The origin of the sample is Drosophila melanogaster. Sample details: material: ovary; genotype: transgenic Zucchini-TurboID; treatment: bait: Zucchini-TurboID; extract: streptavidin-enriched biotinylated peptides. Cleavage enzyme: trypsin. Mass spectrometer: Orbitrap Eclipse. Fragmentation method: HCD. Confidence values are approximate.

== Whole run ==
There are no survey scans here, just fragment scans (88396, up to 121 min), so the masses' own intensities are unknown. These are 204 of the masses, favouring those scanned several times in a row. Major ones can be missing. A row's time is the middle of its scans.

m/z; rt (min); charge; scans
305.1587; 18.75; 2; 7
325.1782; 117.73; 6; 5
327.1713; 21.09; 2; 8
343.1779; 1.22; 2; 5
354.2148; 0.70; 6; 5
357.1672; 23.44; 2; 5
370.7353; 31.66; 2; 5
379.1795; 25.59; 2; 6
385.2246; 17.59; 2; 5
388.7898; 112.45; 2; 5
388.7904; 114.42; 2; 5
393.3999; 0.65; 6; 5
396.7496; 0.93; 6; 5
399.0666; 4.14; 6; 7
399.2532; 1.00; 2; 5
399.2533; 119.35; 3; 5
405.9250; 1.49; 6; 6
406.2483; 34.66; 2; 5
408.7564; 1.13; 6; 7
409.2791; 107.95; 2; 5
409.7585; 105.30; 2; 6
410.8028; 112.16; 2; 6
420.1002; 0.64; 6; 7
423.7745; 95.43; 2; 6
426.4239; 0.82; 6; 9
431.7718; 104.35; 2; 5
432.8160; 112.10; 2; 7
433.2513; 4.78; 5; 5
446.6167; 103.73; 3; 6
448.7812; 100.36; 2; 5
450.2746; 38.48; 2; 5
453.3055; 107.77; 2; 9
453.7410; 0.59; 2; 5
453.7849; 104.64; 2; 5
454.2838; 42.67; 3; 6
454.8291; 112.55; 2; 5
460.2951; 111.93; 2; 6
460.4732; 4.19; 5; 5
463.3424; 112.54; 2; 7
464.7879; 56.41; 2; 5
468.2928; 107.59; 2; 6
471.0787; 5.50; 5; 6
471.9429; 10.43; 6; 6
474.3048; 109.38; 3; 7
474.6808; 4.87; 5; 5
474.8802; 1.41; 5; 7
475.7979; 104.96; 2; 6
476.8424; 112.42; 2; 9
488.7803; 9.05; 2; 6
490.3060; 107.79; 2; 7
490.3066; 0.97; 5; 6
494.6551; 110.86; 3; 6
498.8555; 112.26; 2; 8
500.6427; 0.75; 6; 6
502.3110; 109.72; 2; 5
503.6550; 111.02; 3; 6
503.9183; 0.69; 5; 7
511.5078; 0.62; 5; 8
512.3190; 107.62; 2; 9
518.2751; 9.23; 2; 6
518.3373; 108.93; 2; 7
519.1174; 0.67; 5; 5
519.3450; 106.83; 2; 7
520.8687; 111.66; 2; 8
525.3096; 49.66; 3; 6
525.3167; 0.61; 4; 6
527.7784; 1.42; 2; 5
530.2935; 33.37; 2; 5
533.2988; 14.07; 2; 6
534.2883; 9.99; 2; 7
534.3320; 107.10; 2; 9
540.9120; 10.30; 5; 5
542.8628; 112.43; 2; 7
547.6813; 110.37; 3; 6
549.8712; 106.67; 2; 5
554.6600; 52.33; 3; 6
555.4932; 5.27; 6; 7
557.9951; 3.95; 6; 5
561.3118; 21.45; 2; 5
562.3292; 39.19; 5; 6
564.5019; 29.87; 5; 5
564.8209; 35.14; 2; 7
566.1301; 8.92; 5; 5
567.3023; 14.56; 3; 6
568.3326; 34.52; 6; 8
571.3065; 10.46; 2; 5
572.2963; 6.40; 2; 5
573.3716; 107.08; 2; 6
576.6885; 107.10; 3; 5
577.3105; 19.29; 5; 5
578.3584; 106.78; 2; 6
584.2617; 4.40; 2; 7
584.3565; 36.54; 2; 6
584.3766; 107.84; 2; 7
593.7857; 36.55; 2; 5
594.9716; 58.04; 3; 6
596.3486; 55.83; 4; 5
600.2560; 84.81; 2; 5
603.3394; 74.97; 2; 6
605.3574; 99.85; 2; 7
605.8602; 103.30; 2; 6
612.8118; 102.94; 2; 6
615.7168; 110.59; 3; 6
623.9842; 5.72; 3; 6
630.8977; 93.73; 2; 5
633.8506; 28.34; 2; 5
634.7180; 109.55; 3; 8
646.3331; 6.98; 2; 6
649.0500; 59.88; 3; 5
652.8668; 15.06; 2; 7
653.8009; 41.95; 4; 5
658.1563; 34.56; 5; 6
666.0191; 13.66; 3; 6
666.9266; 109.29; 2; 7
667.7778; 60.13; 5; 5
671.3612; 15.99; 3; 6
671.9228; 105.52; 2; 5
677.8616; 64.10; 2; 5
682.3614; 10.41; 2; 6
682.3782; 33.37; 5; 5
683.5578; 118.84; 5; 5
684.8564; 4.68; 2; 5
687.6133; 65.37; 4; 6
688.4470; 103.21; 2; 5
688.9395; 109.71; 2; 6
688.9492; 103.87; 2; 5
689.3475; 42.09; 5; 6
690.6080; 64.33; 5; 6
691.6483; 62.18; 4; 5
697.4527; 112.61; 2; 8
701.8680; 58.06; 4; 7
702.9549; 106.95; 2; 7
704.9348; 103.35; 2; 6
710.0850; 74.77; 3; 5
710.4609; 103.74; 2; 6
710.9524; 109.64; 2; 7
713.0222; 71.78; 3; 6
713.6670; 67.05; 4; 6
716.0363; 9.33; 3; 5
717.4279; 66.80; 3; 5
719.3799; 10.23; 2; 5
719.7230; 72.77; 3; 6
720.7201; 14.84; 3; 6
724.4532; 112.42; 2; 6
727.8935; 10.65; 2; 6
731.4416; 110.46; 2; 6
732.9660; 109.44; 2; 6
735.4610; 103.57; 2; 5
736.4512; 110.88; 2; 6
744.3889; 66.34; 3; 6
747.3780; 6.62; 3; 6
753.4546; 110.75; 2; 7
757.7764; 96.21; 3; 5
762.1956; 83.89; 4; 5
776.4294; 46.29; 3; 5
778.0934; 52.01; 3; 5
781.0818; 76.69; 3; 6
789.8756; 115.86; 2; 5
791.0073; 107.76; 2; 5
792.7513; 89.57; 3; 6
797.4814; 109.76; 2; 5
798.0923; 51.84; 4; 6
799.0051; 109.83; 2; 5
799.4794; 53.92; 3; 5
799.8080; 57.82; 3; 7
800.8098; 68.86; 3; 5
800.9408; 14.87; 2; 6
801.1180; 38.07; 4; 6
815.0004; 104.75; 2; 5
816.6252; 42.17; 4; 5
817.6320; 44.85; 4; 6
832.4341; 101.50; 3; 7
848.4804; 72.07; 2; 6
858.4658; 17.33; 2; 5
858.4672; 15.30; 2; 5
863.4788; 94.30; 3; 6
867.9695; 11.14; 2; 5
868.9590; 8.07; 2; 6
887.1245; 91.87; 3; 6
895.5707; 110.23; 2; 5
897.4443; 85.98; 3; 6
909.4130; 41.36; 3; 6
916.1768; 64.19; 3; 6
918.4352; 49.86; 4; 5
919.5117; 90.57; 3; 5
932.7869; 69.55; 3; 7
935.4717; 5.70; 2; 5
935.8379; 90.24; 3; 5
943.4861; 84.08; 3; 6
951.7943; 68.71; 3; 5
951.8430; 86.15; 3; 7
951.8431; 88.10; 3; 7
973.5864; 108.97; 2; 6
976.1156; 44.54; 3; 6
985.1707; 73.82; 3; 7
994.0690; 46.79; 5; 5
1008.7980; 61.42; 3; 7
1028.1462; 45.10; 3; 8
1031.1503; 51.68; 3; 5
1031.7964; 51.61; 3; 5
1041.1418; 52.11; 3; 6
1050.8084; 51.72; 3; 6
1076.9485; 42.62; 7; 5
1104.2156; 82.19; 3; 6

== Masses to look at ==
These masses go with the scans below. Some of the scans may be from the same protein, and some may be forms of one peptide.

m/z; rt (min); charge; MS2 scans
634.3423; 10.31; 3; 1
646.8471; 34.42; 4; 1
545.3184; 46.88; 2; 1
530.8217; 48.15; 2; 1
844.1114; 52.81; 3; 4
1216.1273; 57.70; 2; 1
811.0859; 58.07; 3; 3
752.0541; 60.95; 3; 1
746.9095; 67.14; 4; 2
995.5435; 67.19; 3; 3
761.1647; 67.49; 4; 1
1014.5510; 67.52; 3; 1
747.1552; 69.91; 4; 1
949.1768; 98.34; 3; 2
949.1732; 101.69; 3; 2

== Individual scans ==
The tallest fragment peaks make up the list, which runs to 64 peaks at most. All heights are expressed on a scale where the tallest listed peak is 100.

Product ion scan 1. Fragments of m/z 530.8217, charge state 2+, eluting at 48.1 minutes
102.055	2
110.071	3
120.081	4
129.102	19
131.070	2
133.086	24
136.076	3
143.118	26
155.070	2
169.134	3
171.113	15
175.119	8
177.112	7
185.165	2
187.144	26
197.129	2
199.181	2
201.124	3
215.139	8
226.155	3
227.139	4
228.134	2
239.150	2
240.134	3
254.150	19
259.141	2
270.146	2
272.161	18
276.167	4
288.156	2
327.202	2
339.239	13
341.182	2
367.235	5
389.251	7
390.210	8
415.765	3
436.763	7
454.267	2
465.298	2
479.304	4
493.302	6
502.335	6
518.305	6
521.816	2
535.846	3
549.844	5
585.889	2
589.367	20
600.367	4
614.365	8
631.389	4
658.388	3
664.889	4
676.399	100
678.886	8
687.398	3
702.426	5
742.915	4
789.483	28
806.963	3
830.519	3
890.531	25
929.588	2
What each peak is: y6 = 676.40, y7 = 789.48, a2 = 143.12, internal LT-CO = 187.14, y8 = 890.53, y5 = 589.37, b3-H2O = 254.15, b3 = 272.16, b2 = 171.11, y1 = 175.12, internal LT = 215.14, y3 = 389.25, y8-H2O^2+ = 436.76, y9-H2O^2+ = 493.30, y4 = 502.34, b4-H2O = 367.24, y2 = 276.17, y6-H2O = 658.39, internal IS = 201.12, internal LT-H2O = 197.13, y2-NH3 = 259.14, p-H2O^2+ = 521.82, internal ISS-H2O = 270.15, b5-H2O = 454.27, internal ISS = 288.16
Match: GLTISSLLTR
Confidence in the match: confident, 99%

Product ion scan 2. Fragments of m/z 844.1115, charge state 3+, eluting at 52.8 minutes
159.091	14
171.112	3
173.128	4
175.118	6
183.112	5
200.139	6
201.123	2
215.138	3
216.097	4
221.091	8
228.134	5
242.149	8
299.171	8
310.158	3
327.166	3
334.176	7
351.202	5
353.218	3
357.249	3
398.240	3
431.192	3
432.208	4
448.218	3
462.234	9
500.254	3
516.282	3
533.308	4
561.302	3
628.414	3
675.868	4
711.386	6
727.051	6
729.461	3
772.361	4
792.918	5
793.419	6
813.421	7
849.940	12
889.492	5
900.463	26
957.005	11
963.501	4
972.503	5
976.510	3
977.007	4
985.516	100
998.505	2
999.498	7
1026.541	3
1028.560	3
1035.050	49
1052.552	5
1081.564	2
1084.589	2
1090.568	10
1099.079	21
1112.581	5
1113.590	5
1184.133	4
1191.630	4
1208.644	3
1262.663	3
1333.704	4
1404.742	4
What each peak is: y18^2+ = 985.52, y19^2+ = 1035.05, y16^2+ = 900.46, y20^2+ = 1099.08, y15^2+ = 849.94, y17^2+ = 957.01, y20-NH3^2+ = 1090.57, b4 = 462.23, internal IQ = 242.15, b2 = 221.09, internal GIQ = 299.17, b3 = 334.18, y13^2+ = 711.39, y1 = 175.12, internal QV-CO = 200.14, y14^2+ isotope = 793.42, y14^2+ = 792.92, internal QV = 228.13, y22^2+ = 1184.13, y18-NH3^2+ = 977.01, y12-NH3 = 1333.70, a5 = 533.31, y12^2+ = 675.87, internal TN = 216.10, y10-NH3 = 1191.63, y13-NH3 = 1404.74, b5 = 561.30, y11-NH3 = 1262.66, y18-H2O^2+ = 976.51, y19-NH3^2+ = 1026.54, y9-NH3 = 1028.56, internal LT = 215.14, internal GI = 171.11, y10 = 1208.64, internal GIQV = 398.24
Match: YGIQVGLTNYAAAYC(cam)TGLLVARR
Confidence in the match: confident, 99%

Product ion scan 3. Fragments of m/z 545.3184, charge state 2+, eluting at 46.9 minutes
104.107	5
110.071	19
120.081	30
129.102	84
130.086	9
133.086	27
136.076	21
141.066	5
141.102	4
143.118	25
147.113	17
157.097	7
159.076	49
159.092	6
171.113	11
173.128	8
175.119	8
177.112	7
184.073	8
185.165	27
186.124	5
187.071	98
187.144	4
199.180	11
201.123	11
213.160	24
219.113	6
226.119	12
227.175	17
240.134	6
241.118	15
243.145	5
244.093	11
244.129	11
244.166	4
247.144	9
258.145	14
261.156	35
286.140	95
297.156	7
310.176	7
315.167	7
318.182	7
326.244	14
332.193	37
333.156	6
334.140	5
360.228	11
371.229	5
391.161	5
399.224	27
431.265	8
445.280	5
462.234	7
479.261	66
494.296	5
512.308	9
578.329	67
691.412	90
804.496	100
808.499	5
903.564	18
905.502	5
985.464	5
What each peak is: y7 = 804.50, b2 = 187.07, b3 = 286.14, y6 = 691.41, y1-H2O = 129.10, y5 = 578.33, y4 = 479.26, a2 = 159.08, y3 = 332.19, y2 = 261.16, imm. F = 120.08, internal VL-CO = 185.17, b4 = 399.22, internal AV-CO = 143.12, internal VL = 213.16, y8 = 903.56, y1 = 147.11, internal LL = 227.18, a3 = 258.15, internal VLL = 326.24, y2-NH3 = 244.13, internal AV = 171.11, internal LL-CO = 199.18, internal LVF = 360.23, internal VF = 247.14, y1-NH3 = 130.09, b5 = 512.31, internal LVFA = 431.27, y4-NH3 = 462.23, y3-NH3 = 315.17, internal VFA = 318.18, internal FAN = 333.16, internal FA = 219.11, a4 = 371.23, b5-H2O = 494.30, y2-H2O = 243.15
Match: DAVLLVFANK
Confidence in the match: confident, 99%

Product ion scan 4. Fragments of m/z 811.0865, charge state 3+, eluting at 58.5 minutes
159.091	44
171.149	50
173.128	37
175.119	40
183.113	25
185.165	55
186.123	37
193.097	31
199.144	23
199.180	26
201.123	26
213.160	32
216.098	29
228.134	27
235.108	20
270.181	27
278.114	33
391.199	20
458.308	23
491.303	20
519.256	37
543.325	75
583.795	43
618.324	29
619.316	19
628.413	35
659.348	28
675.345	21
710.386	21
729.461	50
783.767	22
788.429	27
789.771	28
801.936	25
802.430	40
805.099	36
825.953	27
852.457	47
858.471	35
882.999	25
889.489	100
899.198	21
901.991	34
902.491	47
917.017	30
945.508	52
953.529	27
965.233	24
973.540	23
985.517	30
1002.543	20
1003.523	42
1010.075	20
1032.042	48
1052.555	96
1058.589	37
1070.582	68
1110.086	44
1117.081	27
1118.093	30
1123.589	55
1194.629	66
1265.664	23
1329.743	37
What each peak is: y9 = 1052.56, y11 = 1194.63, y10 = 1123.59, y7 = 729.46, b9 = 1003.52, y1 = 175.12, b4 = 519.26, y6 = 628.41, b2 = 278.11, a1 = 193.10, b9-H2O = 985.52, b5 = 618.32, b7 = 788.43, internal VGL = 270.18, y12 = 1265.66, y4 = 458.31, b6 = 675.35, b3 = 391.20
Match: (cam)-YGIQVGLTNYAAAYC(cam)TGLLVAR
Confidence in the match: possible, 60%

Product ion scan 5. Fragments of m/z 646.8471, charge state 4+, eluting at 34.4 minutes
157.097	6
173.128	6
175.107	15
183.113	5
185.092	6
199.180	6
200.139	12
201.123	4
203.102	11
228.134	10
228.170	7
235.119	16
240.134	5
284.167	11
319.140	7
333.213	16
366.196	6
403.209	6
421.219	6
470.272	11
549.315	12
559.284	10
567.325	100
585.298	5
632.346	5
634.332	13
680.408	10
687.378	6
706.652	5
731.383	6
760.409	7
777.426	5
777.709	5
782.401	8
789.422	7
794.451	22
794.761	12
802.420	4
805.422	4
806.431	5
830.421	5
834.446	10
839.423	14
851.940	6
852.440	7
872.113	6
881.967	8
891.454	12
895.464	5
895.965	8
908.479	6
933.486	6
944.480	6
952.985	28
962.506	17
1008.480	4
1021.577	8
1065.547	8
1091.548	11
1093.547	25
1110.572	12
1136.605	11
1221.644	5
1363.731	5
What each peak is: y5 = 567.33, b20^2+ = 952.99, b11 = 1093.55, y7 = 794.45, b10 = 962.51, y3 = 333.21, internal PH = 235.12, a2 = 175.11, b18^2+ = 839.42, y24^3+ = 794.76, internal LN-CO = 200.14, y5-H2O = 549.32, y4 = 470.27, b2 = 203.10, y11 = 1136.61, y5^2+ = 284.17, b8 = 834.45, y6 = 680.41, internal LN = 228.13, b16^2+ = 782.40, y10 = 1021.58, b19^2+ = 895.97, a11 = 1065.55, y2-H2O = 228.17, internal PHSV = 421.22, b7 = 687.38, b2-H2O = 185.09, b12 = 1221.64, y7-NH3 = 777.43, y14 = 1363.73, b18-H2O^2+ = 830.42
Match: TTTGARVFGAMKGAVDGGLNIPHSVK
Confidence in the match: confident, 99%

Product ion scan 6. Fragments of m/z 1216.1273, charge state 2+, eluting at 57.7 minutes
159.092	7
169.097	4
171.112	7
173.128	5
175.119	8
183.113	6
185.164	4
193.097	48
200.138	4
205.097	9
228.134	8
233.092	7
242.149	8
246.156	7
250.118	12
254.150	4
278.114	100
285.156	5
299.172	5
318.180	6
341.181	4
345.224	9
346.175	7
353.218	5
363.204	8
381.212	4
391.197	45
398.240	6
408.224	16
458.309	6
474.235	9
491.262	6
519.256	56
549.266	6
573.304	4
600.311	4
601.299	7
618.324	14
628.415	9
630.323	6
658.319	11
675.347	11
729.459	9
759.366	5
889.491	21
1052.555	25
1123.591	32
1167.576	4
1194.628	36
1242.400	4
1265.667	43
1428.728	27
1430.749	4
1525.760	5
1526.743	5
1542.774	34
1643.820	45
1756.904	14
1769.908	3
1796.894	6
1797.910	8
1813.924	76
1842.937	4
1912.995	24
What each peak is: b2 = 278.11, y17 = 1813.92, b4 = 519.26, a1 = 193.10, b3 = 391.20, y15 = 1643.82, y12 = 1265.67, y11 = 1194.63, y10 = 1123.59, y13 = 1428.73, y9 = 1052.56, y18 = 1913.00, y16 = 1756.90, b5 = 618.32, a2 = 250.12, b6 = 675.35, b6-NH3 = 658.32, y6 = 628.42, y7 = 729.46, y3 = 345.22, internal QV = 228.13, y17-NH3 isotope = 1797.91, internal IQ = 242.15, a3 = 363.20, y1 = 175.12, y2 = 246.16, b5-NH3 = 601.30, internal GI = 171.11, a4 = 491.26, y17-NH3 = 1796.89, internal GIQV = 398.24, y4 = 458.31, internal GIQ = 299.17, internal QVG = 285.16, b5-H2O = 600.31, internal QV-CO = 200.14
Match: (cam)-YGIQVGLTNYAAAYC(cam)TGLLVAR
Confidence in the match: likely, 65%

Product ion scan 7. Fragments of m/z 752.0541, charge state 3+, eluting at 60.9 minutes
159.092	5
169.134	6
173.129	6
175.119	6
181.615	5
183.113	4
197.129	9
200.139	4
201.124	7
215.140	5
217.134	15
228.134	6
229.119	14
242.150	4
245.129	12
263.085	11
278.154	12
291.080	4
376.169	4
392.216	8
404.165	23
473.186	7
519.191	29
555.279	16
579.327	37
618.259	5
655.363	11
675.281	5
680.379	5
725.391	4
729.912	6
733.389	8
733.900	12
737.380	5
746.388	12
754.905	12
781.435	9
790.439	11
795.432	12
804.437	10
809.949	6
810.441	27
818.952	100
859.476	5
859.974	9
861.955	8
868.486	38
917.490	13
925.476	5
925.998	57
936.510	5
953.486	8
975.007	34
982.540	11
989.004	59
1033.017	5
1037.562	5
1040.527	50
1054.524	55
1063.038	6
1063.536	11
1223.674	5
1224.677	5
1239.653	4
What each peak is: y16^2+ = 818.95, b19^2+ = 989.00, y18^2+ = 926.00, b20^2+ = 1054.52, y17^2+ = 868.49, b4 = 519.19, y16-NH3^2+ = 810.44, b3 = 404.17, internal LD = 229.12, y18-NH3^2+ = 917.49, y2 = 278.15, y14^2+ = 733.90, y15^2+ = 790.44, y19^3+ = 655.36, a2 = 263.09, y19^2+ = 982.54, y15-H2O^2+ = 781.44, y17-NH3^2+ = 859.97, b18^2+ = 953.49, internal LD-CO = 201.12, y16-H2O^2+ = 809.95, y17-H2O^2+ = 859.48, b5 = 618.26, y10 = 1037.56, b6 = 675.28, y9 = 936.51, y14-NH3^2+ = 725.39, y12 = 1239.65, b2 = 291.08, a3 = 376.17, internal GLA = 242.15
Match: C(pyrocam)FLDVGLARTTTGARVFGAMK
Confidence in the match: likely, 75%

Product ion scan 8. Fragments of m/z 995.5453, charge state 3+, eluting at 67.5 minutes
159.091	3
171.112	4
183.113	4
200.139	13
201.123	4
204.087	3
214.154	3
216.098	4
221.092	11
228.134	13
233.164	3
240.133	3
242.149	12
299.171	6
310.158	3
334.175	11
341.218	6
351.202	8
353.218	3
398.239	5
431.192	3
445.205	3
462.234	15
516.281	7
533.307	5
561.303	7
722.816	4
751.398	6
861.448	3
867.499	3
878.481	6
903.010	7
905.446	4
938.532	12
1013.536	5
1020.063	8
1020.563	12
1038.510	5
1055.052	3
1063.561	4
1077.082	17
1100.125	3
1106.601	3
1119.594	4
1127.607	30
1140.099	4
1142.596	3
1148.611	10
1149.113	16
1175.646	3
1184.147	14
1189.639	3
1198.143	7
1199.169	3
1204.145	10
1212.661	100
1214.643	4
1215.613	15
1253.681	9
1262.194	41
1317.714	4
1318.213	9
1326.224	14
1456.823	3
Against scan 2, the neutral mass is about 454.30 Da heavier. The peaks in common include scan 2's b2, b3, b4 and b5. Moved by the same mass, divided by the ion's charge: that scan's y12^2+ to 903.01 (y16^2+ here), y13^2+ to 938.53 (y17^2+ here), y14^2+ to 1020.06 (y18^2+ here), y15^2+ to 1077.08 (y19^2+ here), y16^2+ to 1127.61 (y20^2+ here).
What each peak is: y22^2+ = 1212.66, y23^2+ = 1262.19, y20^2+ = 1127.61, y19^2+ = 1077.08, b4 = 462.23, y21^2+ = 1184.15, y24^2+ = 1326.22, internal QV-CO = 200.14, internal QV = 228.13, y18^2+ isotope = 1020.56, y17^2+ = 938.53, internal IQ = 242.15, b3 = 334.18, b2 = 221.09, y22-NH3^2+ = 1204.15, y23-NH3^2+ = 1253.68, y24-NH3^2+ isotope = 1318.21, y18^2+ = 1020.06, y16^2+ = 903.01, b5 = 561.30, internal IQV = 341.22, internal GIQ = 299.17, a5 = 533.31, internal GIQV = 398.24, internal TN = 216.10, y24-NH3^2+ = 1317.71, internal GI = 171.11, y21-NH3^2+ = 1175.65, y15^2+ = 867.50, b4-NH3 = 445.21, internal IQ-CO = 214.15
Match: YGIQVGLTNYAAAYC(cam)TGLLVARRVLNK
Confidence in the match: probable, 90%

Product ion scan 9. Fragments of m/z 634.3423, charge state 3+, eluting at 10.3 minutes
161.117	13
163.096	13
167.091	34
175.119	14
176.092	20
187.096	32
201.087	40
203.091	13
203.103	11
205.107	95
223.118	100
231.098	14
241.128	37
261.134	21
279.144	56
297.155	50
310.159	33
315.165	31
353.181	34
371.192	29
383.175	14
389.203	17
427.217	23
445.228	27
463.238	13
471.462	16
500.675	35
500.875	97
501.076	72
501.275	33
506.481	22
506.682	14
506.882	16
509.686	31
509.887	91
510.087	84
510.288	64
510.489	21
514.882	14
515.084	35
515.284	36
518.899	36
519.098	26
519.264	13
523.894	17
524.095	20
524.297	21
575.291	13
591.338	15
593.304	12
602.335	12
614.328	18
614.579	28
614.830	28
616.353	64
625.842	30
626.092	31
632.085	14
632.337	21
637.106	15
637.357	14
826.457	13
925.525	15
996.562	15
What each peak is: y2-H2O = 201.09, b9 = 925.53, b10 = 996.56, b8 = 826.46
Match: IAAHKAAYVAKLQSETEA
Confidence in the match: possible, 60%

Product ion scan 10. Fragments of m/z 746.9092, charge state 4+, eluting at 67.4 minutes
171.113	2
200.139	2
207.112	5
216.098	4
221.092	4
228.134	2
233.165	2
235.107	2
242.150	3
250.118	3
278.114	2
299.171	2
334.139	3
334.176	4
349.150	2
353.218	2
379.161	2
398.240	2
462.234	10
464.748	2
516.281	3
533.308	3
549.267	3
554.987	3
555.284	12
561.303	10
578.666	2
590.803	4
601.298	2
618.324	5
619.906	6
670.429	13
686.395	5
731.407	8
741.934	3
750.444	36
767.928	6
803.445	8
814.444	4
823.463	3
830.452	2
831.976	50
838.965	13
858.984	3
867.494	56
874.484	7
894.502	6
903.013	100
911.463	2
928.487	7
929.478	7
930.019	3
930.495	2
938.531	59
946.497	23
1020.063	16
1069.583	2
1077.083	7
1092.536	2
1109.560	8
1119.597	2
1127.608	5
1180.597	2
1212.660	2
Same neutral mass as scan 8, in a different charge state and at about the same time. The peaks in common include scan 8's b5, y15^2+, y16^2+, y17^2+, y18^2+, y19^2+, y20^2+ and y22^2+.
What each peak is: y16^2+ = 903.01, y17^2+ = 938.53, y15^2+ = 867.49, y14^2+ = 831.98, y13^2+ = 750.44, b9 = 946.50, y18^2+ = 1020.06, y12^2+ = 670.43, b5 = 561.30, b4 = 462.23, b7 = 731.41, b10 = 1109.56, b9-NH3 = 929.48, y19^2+ = 1077.08, b9-H2O = 928.49, y16-NH3^2+ = 894.50, y11^2+ = 619.91, y20^2+ = 1127.61, internal YA-CO = 207.11, b6 = 618.32, internal TN = 216.10, b8-H2O = 814.44, b3 = 334.18, b2 = 221.09, internal NY-CO = 250.12, y14^3+ = 554.99, internal IQ = 242.15, y17-NH3^2+ = 930.02, y13-NH3^2+ = 741.93, y14-NH3^2+ = 823.46, y15-NH3^2+ = 858.98, a5 = 533.31, internal GIQV = 398.24, y22^2+ = 1212.66, b10-NH3 = 1092.54, internal GIQ = 299.17, internal QV = 228.13, internal YA = 235.11, internal TNY = 379.16, internal QV-CO = 200.14, b11 = 1180.60, y15^3+ = 578.67, internal NYA = 349.15, internal GI = 171.11, b6-NH3 = 601.30, internal NY = 278.11
Match: YGIQVGLTNYAAAYC(cam)TGLLVARRVLNK
Confidence in the match: confident, 99%

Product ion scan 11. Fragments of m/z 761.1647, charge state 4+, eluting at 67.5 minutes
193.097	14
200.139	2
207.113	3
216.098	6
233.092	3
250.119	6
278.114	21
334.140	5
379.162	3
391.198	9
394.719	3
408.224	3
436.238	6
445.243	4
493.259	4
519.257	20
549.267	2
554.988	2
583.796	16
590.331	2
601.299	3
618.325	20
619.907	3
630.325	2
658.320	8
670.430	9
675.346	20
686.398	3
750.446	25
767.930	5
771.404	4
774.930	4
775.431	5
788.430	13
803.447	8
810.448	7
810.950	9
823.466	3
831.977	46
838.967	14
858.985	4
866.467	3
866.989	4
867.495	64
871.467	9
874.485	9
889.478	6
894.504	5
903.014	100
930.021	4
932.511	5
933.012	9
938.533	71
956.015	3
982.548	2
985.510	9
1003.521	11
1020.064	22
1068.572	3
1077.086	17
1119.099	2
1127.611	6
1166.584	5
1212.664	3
Relative to scan 8, the neutral mass is about 57.02 Da heavier. Recurring here: that scan's y15^2+, y16^2+, y17^2+, y18^2+, y19^2+, y20^2+ and y22^2+. Shifted by that mass: scan 8's b2 to 278.11, b3 to 391.20, b4 to 519.26, b5 to 618.33.
What each peak is: y16^2+ = 903.01, y17^2+ = 938.53, y15^2+ = 867.50, y14^2+ = 831.98, y13^2+ = 750.45, y18^2+ = 1020.06, b2 = 278.11, b4 = 519.26, b6 = 675.35, b5 = 618.33, y19^2+ = 1077.09, a1 = 193.10, b7 = 788.43, b9 = 1003.52, y12^2+ = 670.43, b3 = 391.20, b9-H2O = 985.51, b8-H2O = 871.47, b6-NH3 = 658.32, y20^2+ = 1127.61, b8 = 889.48, a2 = 250.12, internal TN = 216.10, y16-NH3^2+ = 894.50, b10 = 1166.58, y17-NH3^2+ = 930.02, b7-NH3 = 771.40, y15-NH3^2+ = 858.99, y22^2+ = 1212.66, y11^2+ = 619.91, y14-NH3^2+ = 823.47, b5-NH3 = 601.30, y19-NH3^2+ = 1068.57, internal TNY = 379.16, y14^3+ = 554.99, a5 = 590.33, y20-NH3^2+ = 1119.10
Match: (cam)-YGIQVGLTNYAAAYC(cam)TGLLVARRVLNK
Confidence in the match: likely, 75%

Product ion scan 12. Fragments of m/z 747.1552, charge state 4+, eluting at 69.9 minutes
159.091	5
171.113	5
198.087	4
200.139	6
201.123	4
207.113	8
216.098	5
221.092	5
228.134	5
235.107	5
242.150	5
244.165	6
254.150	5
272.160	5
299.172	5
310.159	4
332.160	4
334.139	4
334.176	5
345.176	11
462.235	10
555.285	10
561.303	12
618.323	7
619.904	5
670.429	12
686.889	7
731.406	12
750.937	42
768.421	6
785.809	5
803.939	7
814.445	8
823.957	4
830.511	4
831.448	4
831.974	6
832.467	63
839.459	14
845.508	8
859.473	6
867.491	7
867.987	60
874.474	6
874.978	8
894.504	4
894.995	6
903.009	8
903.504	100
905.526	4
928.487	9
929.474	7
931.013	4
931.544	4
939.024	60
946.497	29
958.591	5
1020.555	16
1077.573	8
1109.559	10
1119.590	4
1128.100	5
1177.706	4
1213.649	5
What each peak is: none made
Match: no reliable match

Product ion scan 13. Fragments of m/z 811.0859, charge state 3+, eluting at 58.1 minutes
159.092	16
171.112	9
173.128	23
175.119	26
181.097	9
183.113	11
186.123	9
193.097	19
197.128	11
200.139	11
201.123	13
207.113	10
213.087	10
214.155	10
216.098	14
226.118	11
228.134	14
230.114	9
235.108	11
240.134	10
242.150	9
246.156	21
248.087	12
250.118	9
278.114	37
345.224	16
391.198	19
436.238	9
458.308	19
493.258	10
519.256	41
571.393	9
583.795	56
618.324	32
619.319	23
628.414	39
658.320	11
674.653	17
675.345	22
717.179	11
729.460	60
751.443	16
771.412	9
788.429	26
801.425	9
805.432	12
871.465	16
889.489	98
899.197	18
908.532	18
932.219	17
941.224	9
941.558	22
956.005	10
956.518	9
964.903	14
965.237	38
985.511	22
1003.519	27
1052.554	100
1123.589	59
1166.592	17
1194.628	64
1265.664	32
What each peak is: y9 = 1052.55, y11 = 1194.63, y7 = 729.46, y10 = 1123.59, b4 = 519.26, y6 = 628.41, b2 = 278.11, y12 = 1265.66, b5 = 618.32, b9 = 1003.52, b7 = 788.43, y1 = 175.12, b9-H2O = 985.51, b6 = 675.35, y2 = 246.16, a1 = 193.10, b3 = 391.20, y4 = 458.31, b10 = 1166.59, b8-H2O = 871.47, y3 = 345.22, internal TN = 216.10, internal QV = 228.13, internal QV-CO = 200.14, b6-NH3 = 658.32, internal YA = 235.11, internal YA-CO = 207.11, internal IQ-CO = 214.16, y5 = 571.39, internal IQ = 242.15, internal GI = 171.11, a2 = 250.12
Match: (cam)-YGIQVGLTNYAAAYC(cam)TGLLVAR
Confidence in the match: possible, 55%

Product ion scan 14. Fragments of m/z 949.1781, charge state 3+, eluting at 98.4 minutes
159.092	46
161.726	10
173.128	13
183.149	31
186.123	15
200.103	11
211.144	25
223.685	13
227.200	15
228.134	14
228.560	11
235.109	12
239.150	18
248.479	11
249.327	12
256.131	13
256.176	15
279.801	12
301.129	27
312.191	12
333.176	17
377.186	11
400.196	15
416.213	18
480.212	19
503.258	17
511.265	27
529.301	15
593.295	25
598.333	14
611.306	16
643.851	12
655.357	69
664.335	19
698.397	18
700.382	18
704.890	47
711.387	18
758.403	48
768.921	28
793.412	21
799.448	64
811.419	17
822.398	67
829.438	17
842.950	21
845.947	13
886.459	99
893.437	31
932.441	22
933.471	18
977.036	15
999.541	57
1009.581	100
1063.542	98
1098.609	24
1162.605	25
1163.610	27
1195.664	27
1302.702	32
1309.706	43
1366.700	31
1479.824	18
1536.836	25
What each peak is: b9 = 1009.58, y10-CH4SO = 886.46, y11 = 1063.54, b11^2+ = 655.36, y8 = 822.40, b7 = 799.45, y11-CH4SO = 999.54, y8-CH4SO = 758.40, b12^2+ = 704.89, imm. W = 159.09, b11 = 1309.71, y14-CH4SO = 1302.70, y14 = 1366.70, y9 = 893.44, internal PI-CO = 183.15, b14^2+ = 768.92, internal WN = 301.13, y12 isotope = 1163.61, internal PIWN = 511.27, b10 = 1195.66, b14 = 1536.84, internal PI = 211.14, y5 = 593.30, y12 = 1162.61, y12-CH4SO = 1098.61, y10-H2O = 932.44, y4 = 480.21, y6 = 664.34, b13 = 1479.82, y4-CH4SO = 416.21, b6 = 698.40, b2-NH3 = 239.15, y9-CH4SO = 829.44, y3 = 333.18, internal WNV = 400.20, y5-CH4SO = 529.30, b18^2+ = 977.04, b2 = 256.18, internal VAG = 228.13, b10^2+ = 598.33, internal PTI = 312.19
Match: VRPTIMTPIWNVAGFVLGAGTALM(ox)GEK
Confidence in the match: confident, 99%

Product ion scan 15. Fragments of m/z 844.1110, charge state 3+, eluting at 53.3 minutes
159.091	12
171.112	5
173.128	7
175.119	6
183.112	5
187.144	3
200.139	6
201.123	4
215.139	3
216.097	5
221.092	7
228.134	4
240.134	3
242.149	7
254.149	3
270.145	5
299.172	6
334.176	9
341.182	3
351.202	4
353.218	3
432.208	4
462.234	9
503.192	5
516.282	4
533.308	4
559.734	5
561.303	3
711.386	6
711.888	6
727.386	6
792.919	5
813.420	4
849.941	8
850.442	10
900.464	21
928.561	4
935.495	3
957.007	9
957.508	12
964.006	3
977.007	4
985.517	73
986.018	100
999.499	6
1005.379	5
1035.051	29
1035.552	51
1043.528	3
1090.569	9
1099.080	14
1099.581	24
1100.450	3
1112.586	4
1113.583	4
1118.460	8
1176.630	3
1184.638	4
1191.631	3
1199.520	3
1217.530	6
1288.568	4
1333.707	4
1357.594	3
The same precursor as scan 2. Recurring here: scan 2's y13^2+, y14^2+, y15^2+, y16^2+, y17^2+, y18^2+, y19^2+ and y20^2+.
What each peak is: y18^2+ isotope = 986.02, y18^2+ = 985.52, y19^2+ isotope = 1035.55, y19^2+ = 1035.05, y20^2+ isotope = 1099.58, y16^2+ = 900.46, y20^2+ = 1099.08, y17^2+ isotope = 957.51, y15^2+ isotope = 850.44, y20-NH3^2+ = 1090.57, b3 = 334.18, b4 = 462.23, y17^2+ = 957.01, y15^2+ = 849.94, b2 = 221.09, y13^2+ isotope = 711.89, y1 = 175.12, y13^2+ = 711.39, internal GIQ = 299.17, y14^2+ = 792.92, y18-NH3^2+ = 977.01, y12-NH3 = 1333.71, a5 = 533.31, y10-NH3 = 1191.63, b5 = 561.30
Match: YGIQVGLTNYAAAYC(cam)TGLLVARR
Confidence in the match: probable, 90%

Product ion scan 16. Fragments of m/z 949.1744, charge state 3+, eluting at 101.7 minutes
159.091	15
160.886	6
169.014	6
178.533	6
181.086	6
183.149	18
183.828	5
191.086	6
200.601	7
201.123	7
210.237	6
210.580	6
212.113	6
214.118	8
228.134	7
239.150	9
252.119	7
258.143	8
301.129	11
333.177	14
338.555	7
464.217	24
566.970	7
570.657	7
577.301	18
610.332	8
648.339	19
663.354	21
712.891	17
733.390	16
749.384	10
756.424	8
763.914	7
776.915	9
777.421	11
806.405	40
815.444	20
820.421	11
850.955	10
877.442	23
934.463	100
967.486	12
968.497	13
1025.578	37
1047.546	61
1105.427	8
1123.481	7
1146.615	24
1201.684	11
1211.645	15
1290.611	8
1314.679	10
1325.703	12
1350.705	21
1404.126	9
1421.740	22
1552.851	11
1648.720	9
What each peak is: y10 = 934.46, y11 = 1047.55, y8 = 806.41, b9 = 1025.58, y4 = 464.22, y12 = 1146.62, y9 = 877.44, y15 = 1421.74, y14 = 1350.71, b11^2+ = 663.35, b7 = 815.44, y6 = 648.34, y5 = 577.30, b12^2+ = 712.89, b10 = 1211.65, imm. W = 159.09, y3 = 333.18, b11 = 1325.70, internal WN = 301.13, b14^2+ isotope = 777.42, y7 = 749.38, b14^2+ = 776.92, b2-NH3 = 239.15, internal NV = 214.12, internal PIWNV = 610.33, y2-H2O = 258.14, internal VAG = 228.13
Match: VRPTIM(ox)TPIWNVAGFVLGAGTALMGEK
Confidence in the match: confident, 99%

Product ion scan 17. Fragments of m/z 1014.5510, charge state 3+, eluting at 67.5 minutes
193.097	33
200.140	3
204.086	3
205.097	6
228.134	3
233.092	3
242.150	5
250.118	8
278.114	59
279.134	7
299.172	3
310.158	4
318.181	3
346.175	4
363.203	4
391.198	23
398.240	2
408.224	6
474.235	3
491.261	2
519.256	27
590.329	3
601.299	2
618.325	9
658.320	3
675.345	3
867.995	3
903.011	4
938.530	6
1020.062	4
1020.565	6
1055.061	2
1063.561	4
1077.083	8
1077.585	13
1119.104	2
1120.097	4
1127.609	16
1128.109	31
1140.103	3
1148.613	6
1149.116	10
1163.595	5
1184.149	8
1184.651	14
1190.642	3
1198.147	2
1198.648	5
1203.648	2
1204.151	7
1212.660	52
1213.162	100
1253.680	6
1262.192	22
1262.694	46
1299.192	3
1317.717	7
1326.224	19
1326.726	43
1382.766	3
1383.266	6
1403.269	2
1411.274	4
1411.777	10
What each peak is: y22^2+ isotope = 1213.16, b2 = 278.11, y22^2+ = 1212.66, y23^2+ isotope = 1262.69, y24^2+ isotope = 1326.73, a1 = 193.10, y20^2+ isotope = 1128.11, b4 = 519.26, b3 = 391.20, y23^2+ = 1262.19, y24^2+ = 1326.22, y20^2+ = 1127.61, y21^2+ isotope = 1184.65, y19^2+ isotope = 1077.59, y26^2+ isotope = 1411.78, b5 = 618.33, y21^2+ = 1184.15, y19^2+ = 1077.08, a2 = 250.12, y24-NH3^2+ = 1317.72, y22-NH3^2+ = 1204.15, y23-NH3^2+ = 1253.68, y25^2+ isotope = 1383.27, y18^2+ isotope = 1020.57, y17^2+ = 938.53, internal IQ = 242.15, y18^2+ = 1020.06, a3 = 363.20, y26^2+ = 1411.27, y16^2+ = 903.01, internal QV = 228.13, internal GIQ = 299.17, b6-NH3 = 658.32, internal QV-CO = 200.14, b6 = 675.35, y25^2+ = 1382.77, a5 = 590.33, b5-NH3 = 601.30, a4 = 491.26, y20-NH3^2+ = 1119.10, internal GIQV = 398.24, y22-H2O^2+ = 1203.65
Match: (cam)-YGIQVGLTNYAAAYC(cam)TGLLVARRVLNK
Confidence in the match: unlikely, 35%

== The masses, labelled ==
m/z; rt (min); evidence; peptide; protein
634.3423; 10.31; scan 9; IAAHKAAYVAKLQSETEA (uncertain); RpL5, if the peptide is right
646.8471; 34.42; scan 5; TTTGARVFGAMKGAVDGGLNIPHSVK; RpL5
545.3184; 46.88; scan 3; DAVLLVFANK; Arf4
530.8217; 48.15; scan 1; GLTISSLLTR; Arf4
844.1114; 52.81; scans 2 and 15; YGIQVGLTNYAAAYC(cam)TGLLVARR; RpL5
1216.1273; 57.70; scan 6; (cam)-YGIQVGLTNYAAAYC(cam)TGLLVAR (uncertain); RpL5, if the peptide is right
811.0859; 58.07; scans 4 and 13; (cam)-YGIQVGLTNYAAAYC(cam)TGLLVAR (uncertain); RpL5, if the peptide is right
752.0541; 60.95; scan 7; C(pyrocam)FLDVGLARTTTGARVFGAMK (uncertain); RpL5, if the peptide is right
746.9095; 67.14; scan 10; YGIQVGLTNYAAAYC(cam)TGLLVARRVLNK; RpL5
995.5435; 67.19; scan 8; YGIQVGLTNYAAAYC(cam)TGLLVARRVLNK; RpL5
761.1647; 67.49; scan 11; (cam)-YGIQVGLTNYAAAYC(cam)TGLLVARRVLNK (uncertain); RpL5, if the peptide is right
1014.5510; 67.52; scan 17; (cam)-YGIQVGLTNYAAAYC(cam)TGLLVARRVLNK (only a guess); RpL5, if the peptide is right
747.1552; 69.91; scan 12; unknown; -
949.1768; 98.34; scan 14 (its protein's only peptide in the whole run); VRPTIMTPIWNVAGFVLGAGTALM(ox)GEK; Coq7 (rests on one peptide)
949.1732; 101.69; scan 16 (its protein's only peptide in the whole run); VRPTIM(ox)TPIWNVAGFVLGAGTALMGEK; Coq7 (rests on one peptide)

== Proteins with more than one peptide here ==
- Scans 1 and 3: 2 peptides of ADP ribosylation factor 4 (Arf4, P40945). These scans cover residues 2-11 and 118-127 of its 180 residues.
- Scans 2, 5, 8, 10 and 15: 3 peptides of Large ribosomal subunit protein uL18 (RpL5, Q9W5R8). These scans cover residues 86-112 and 153-178 of its 299 residues. Scans 4, 6, 7, 9, 11, 13 and 17 may belong here too.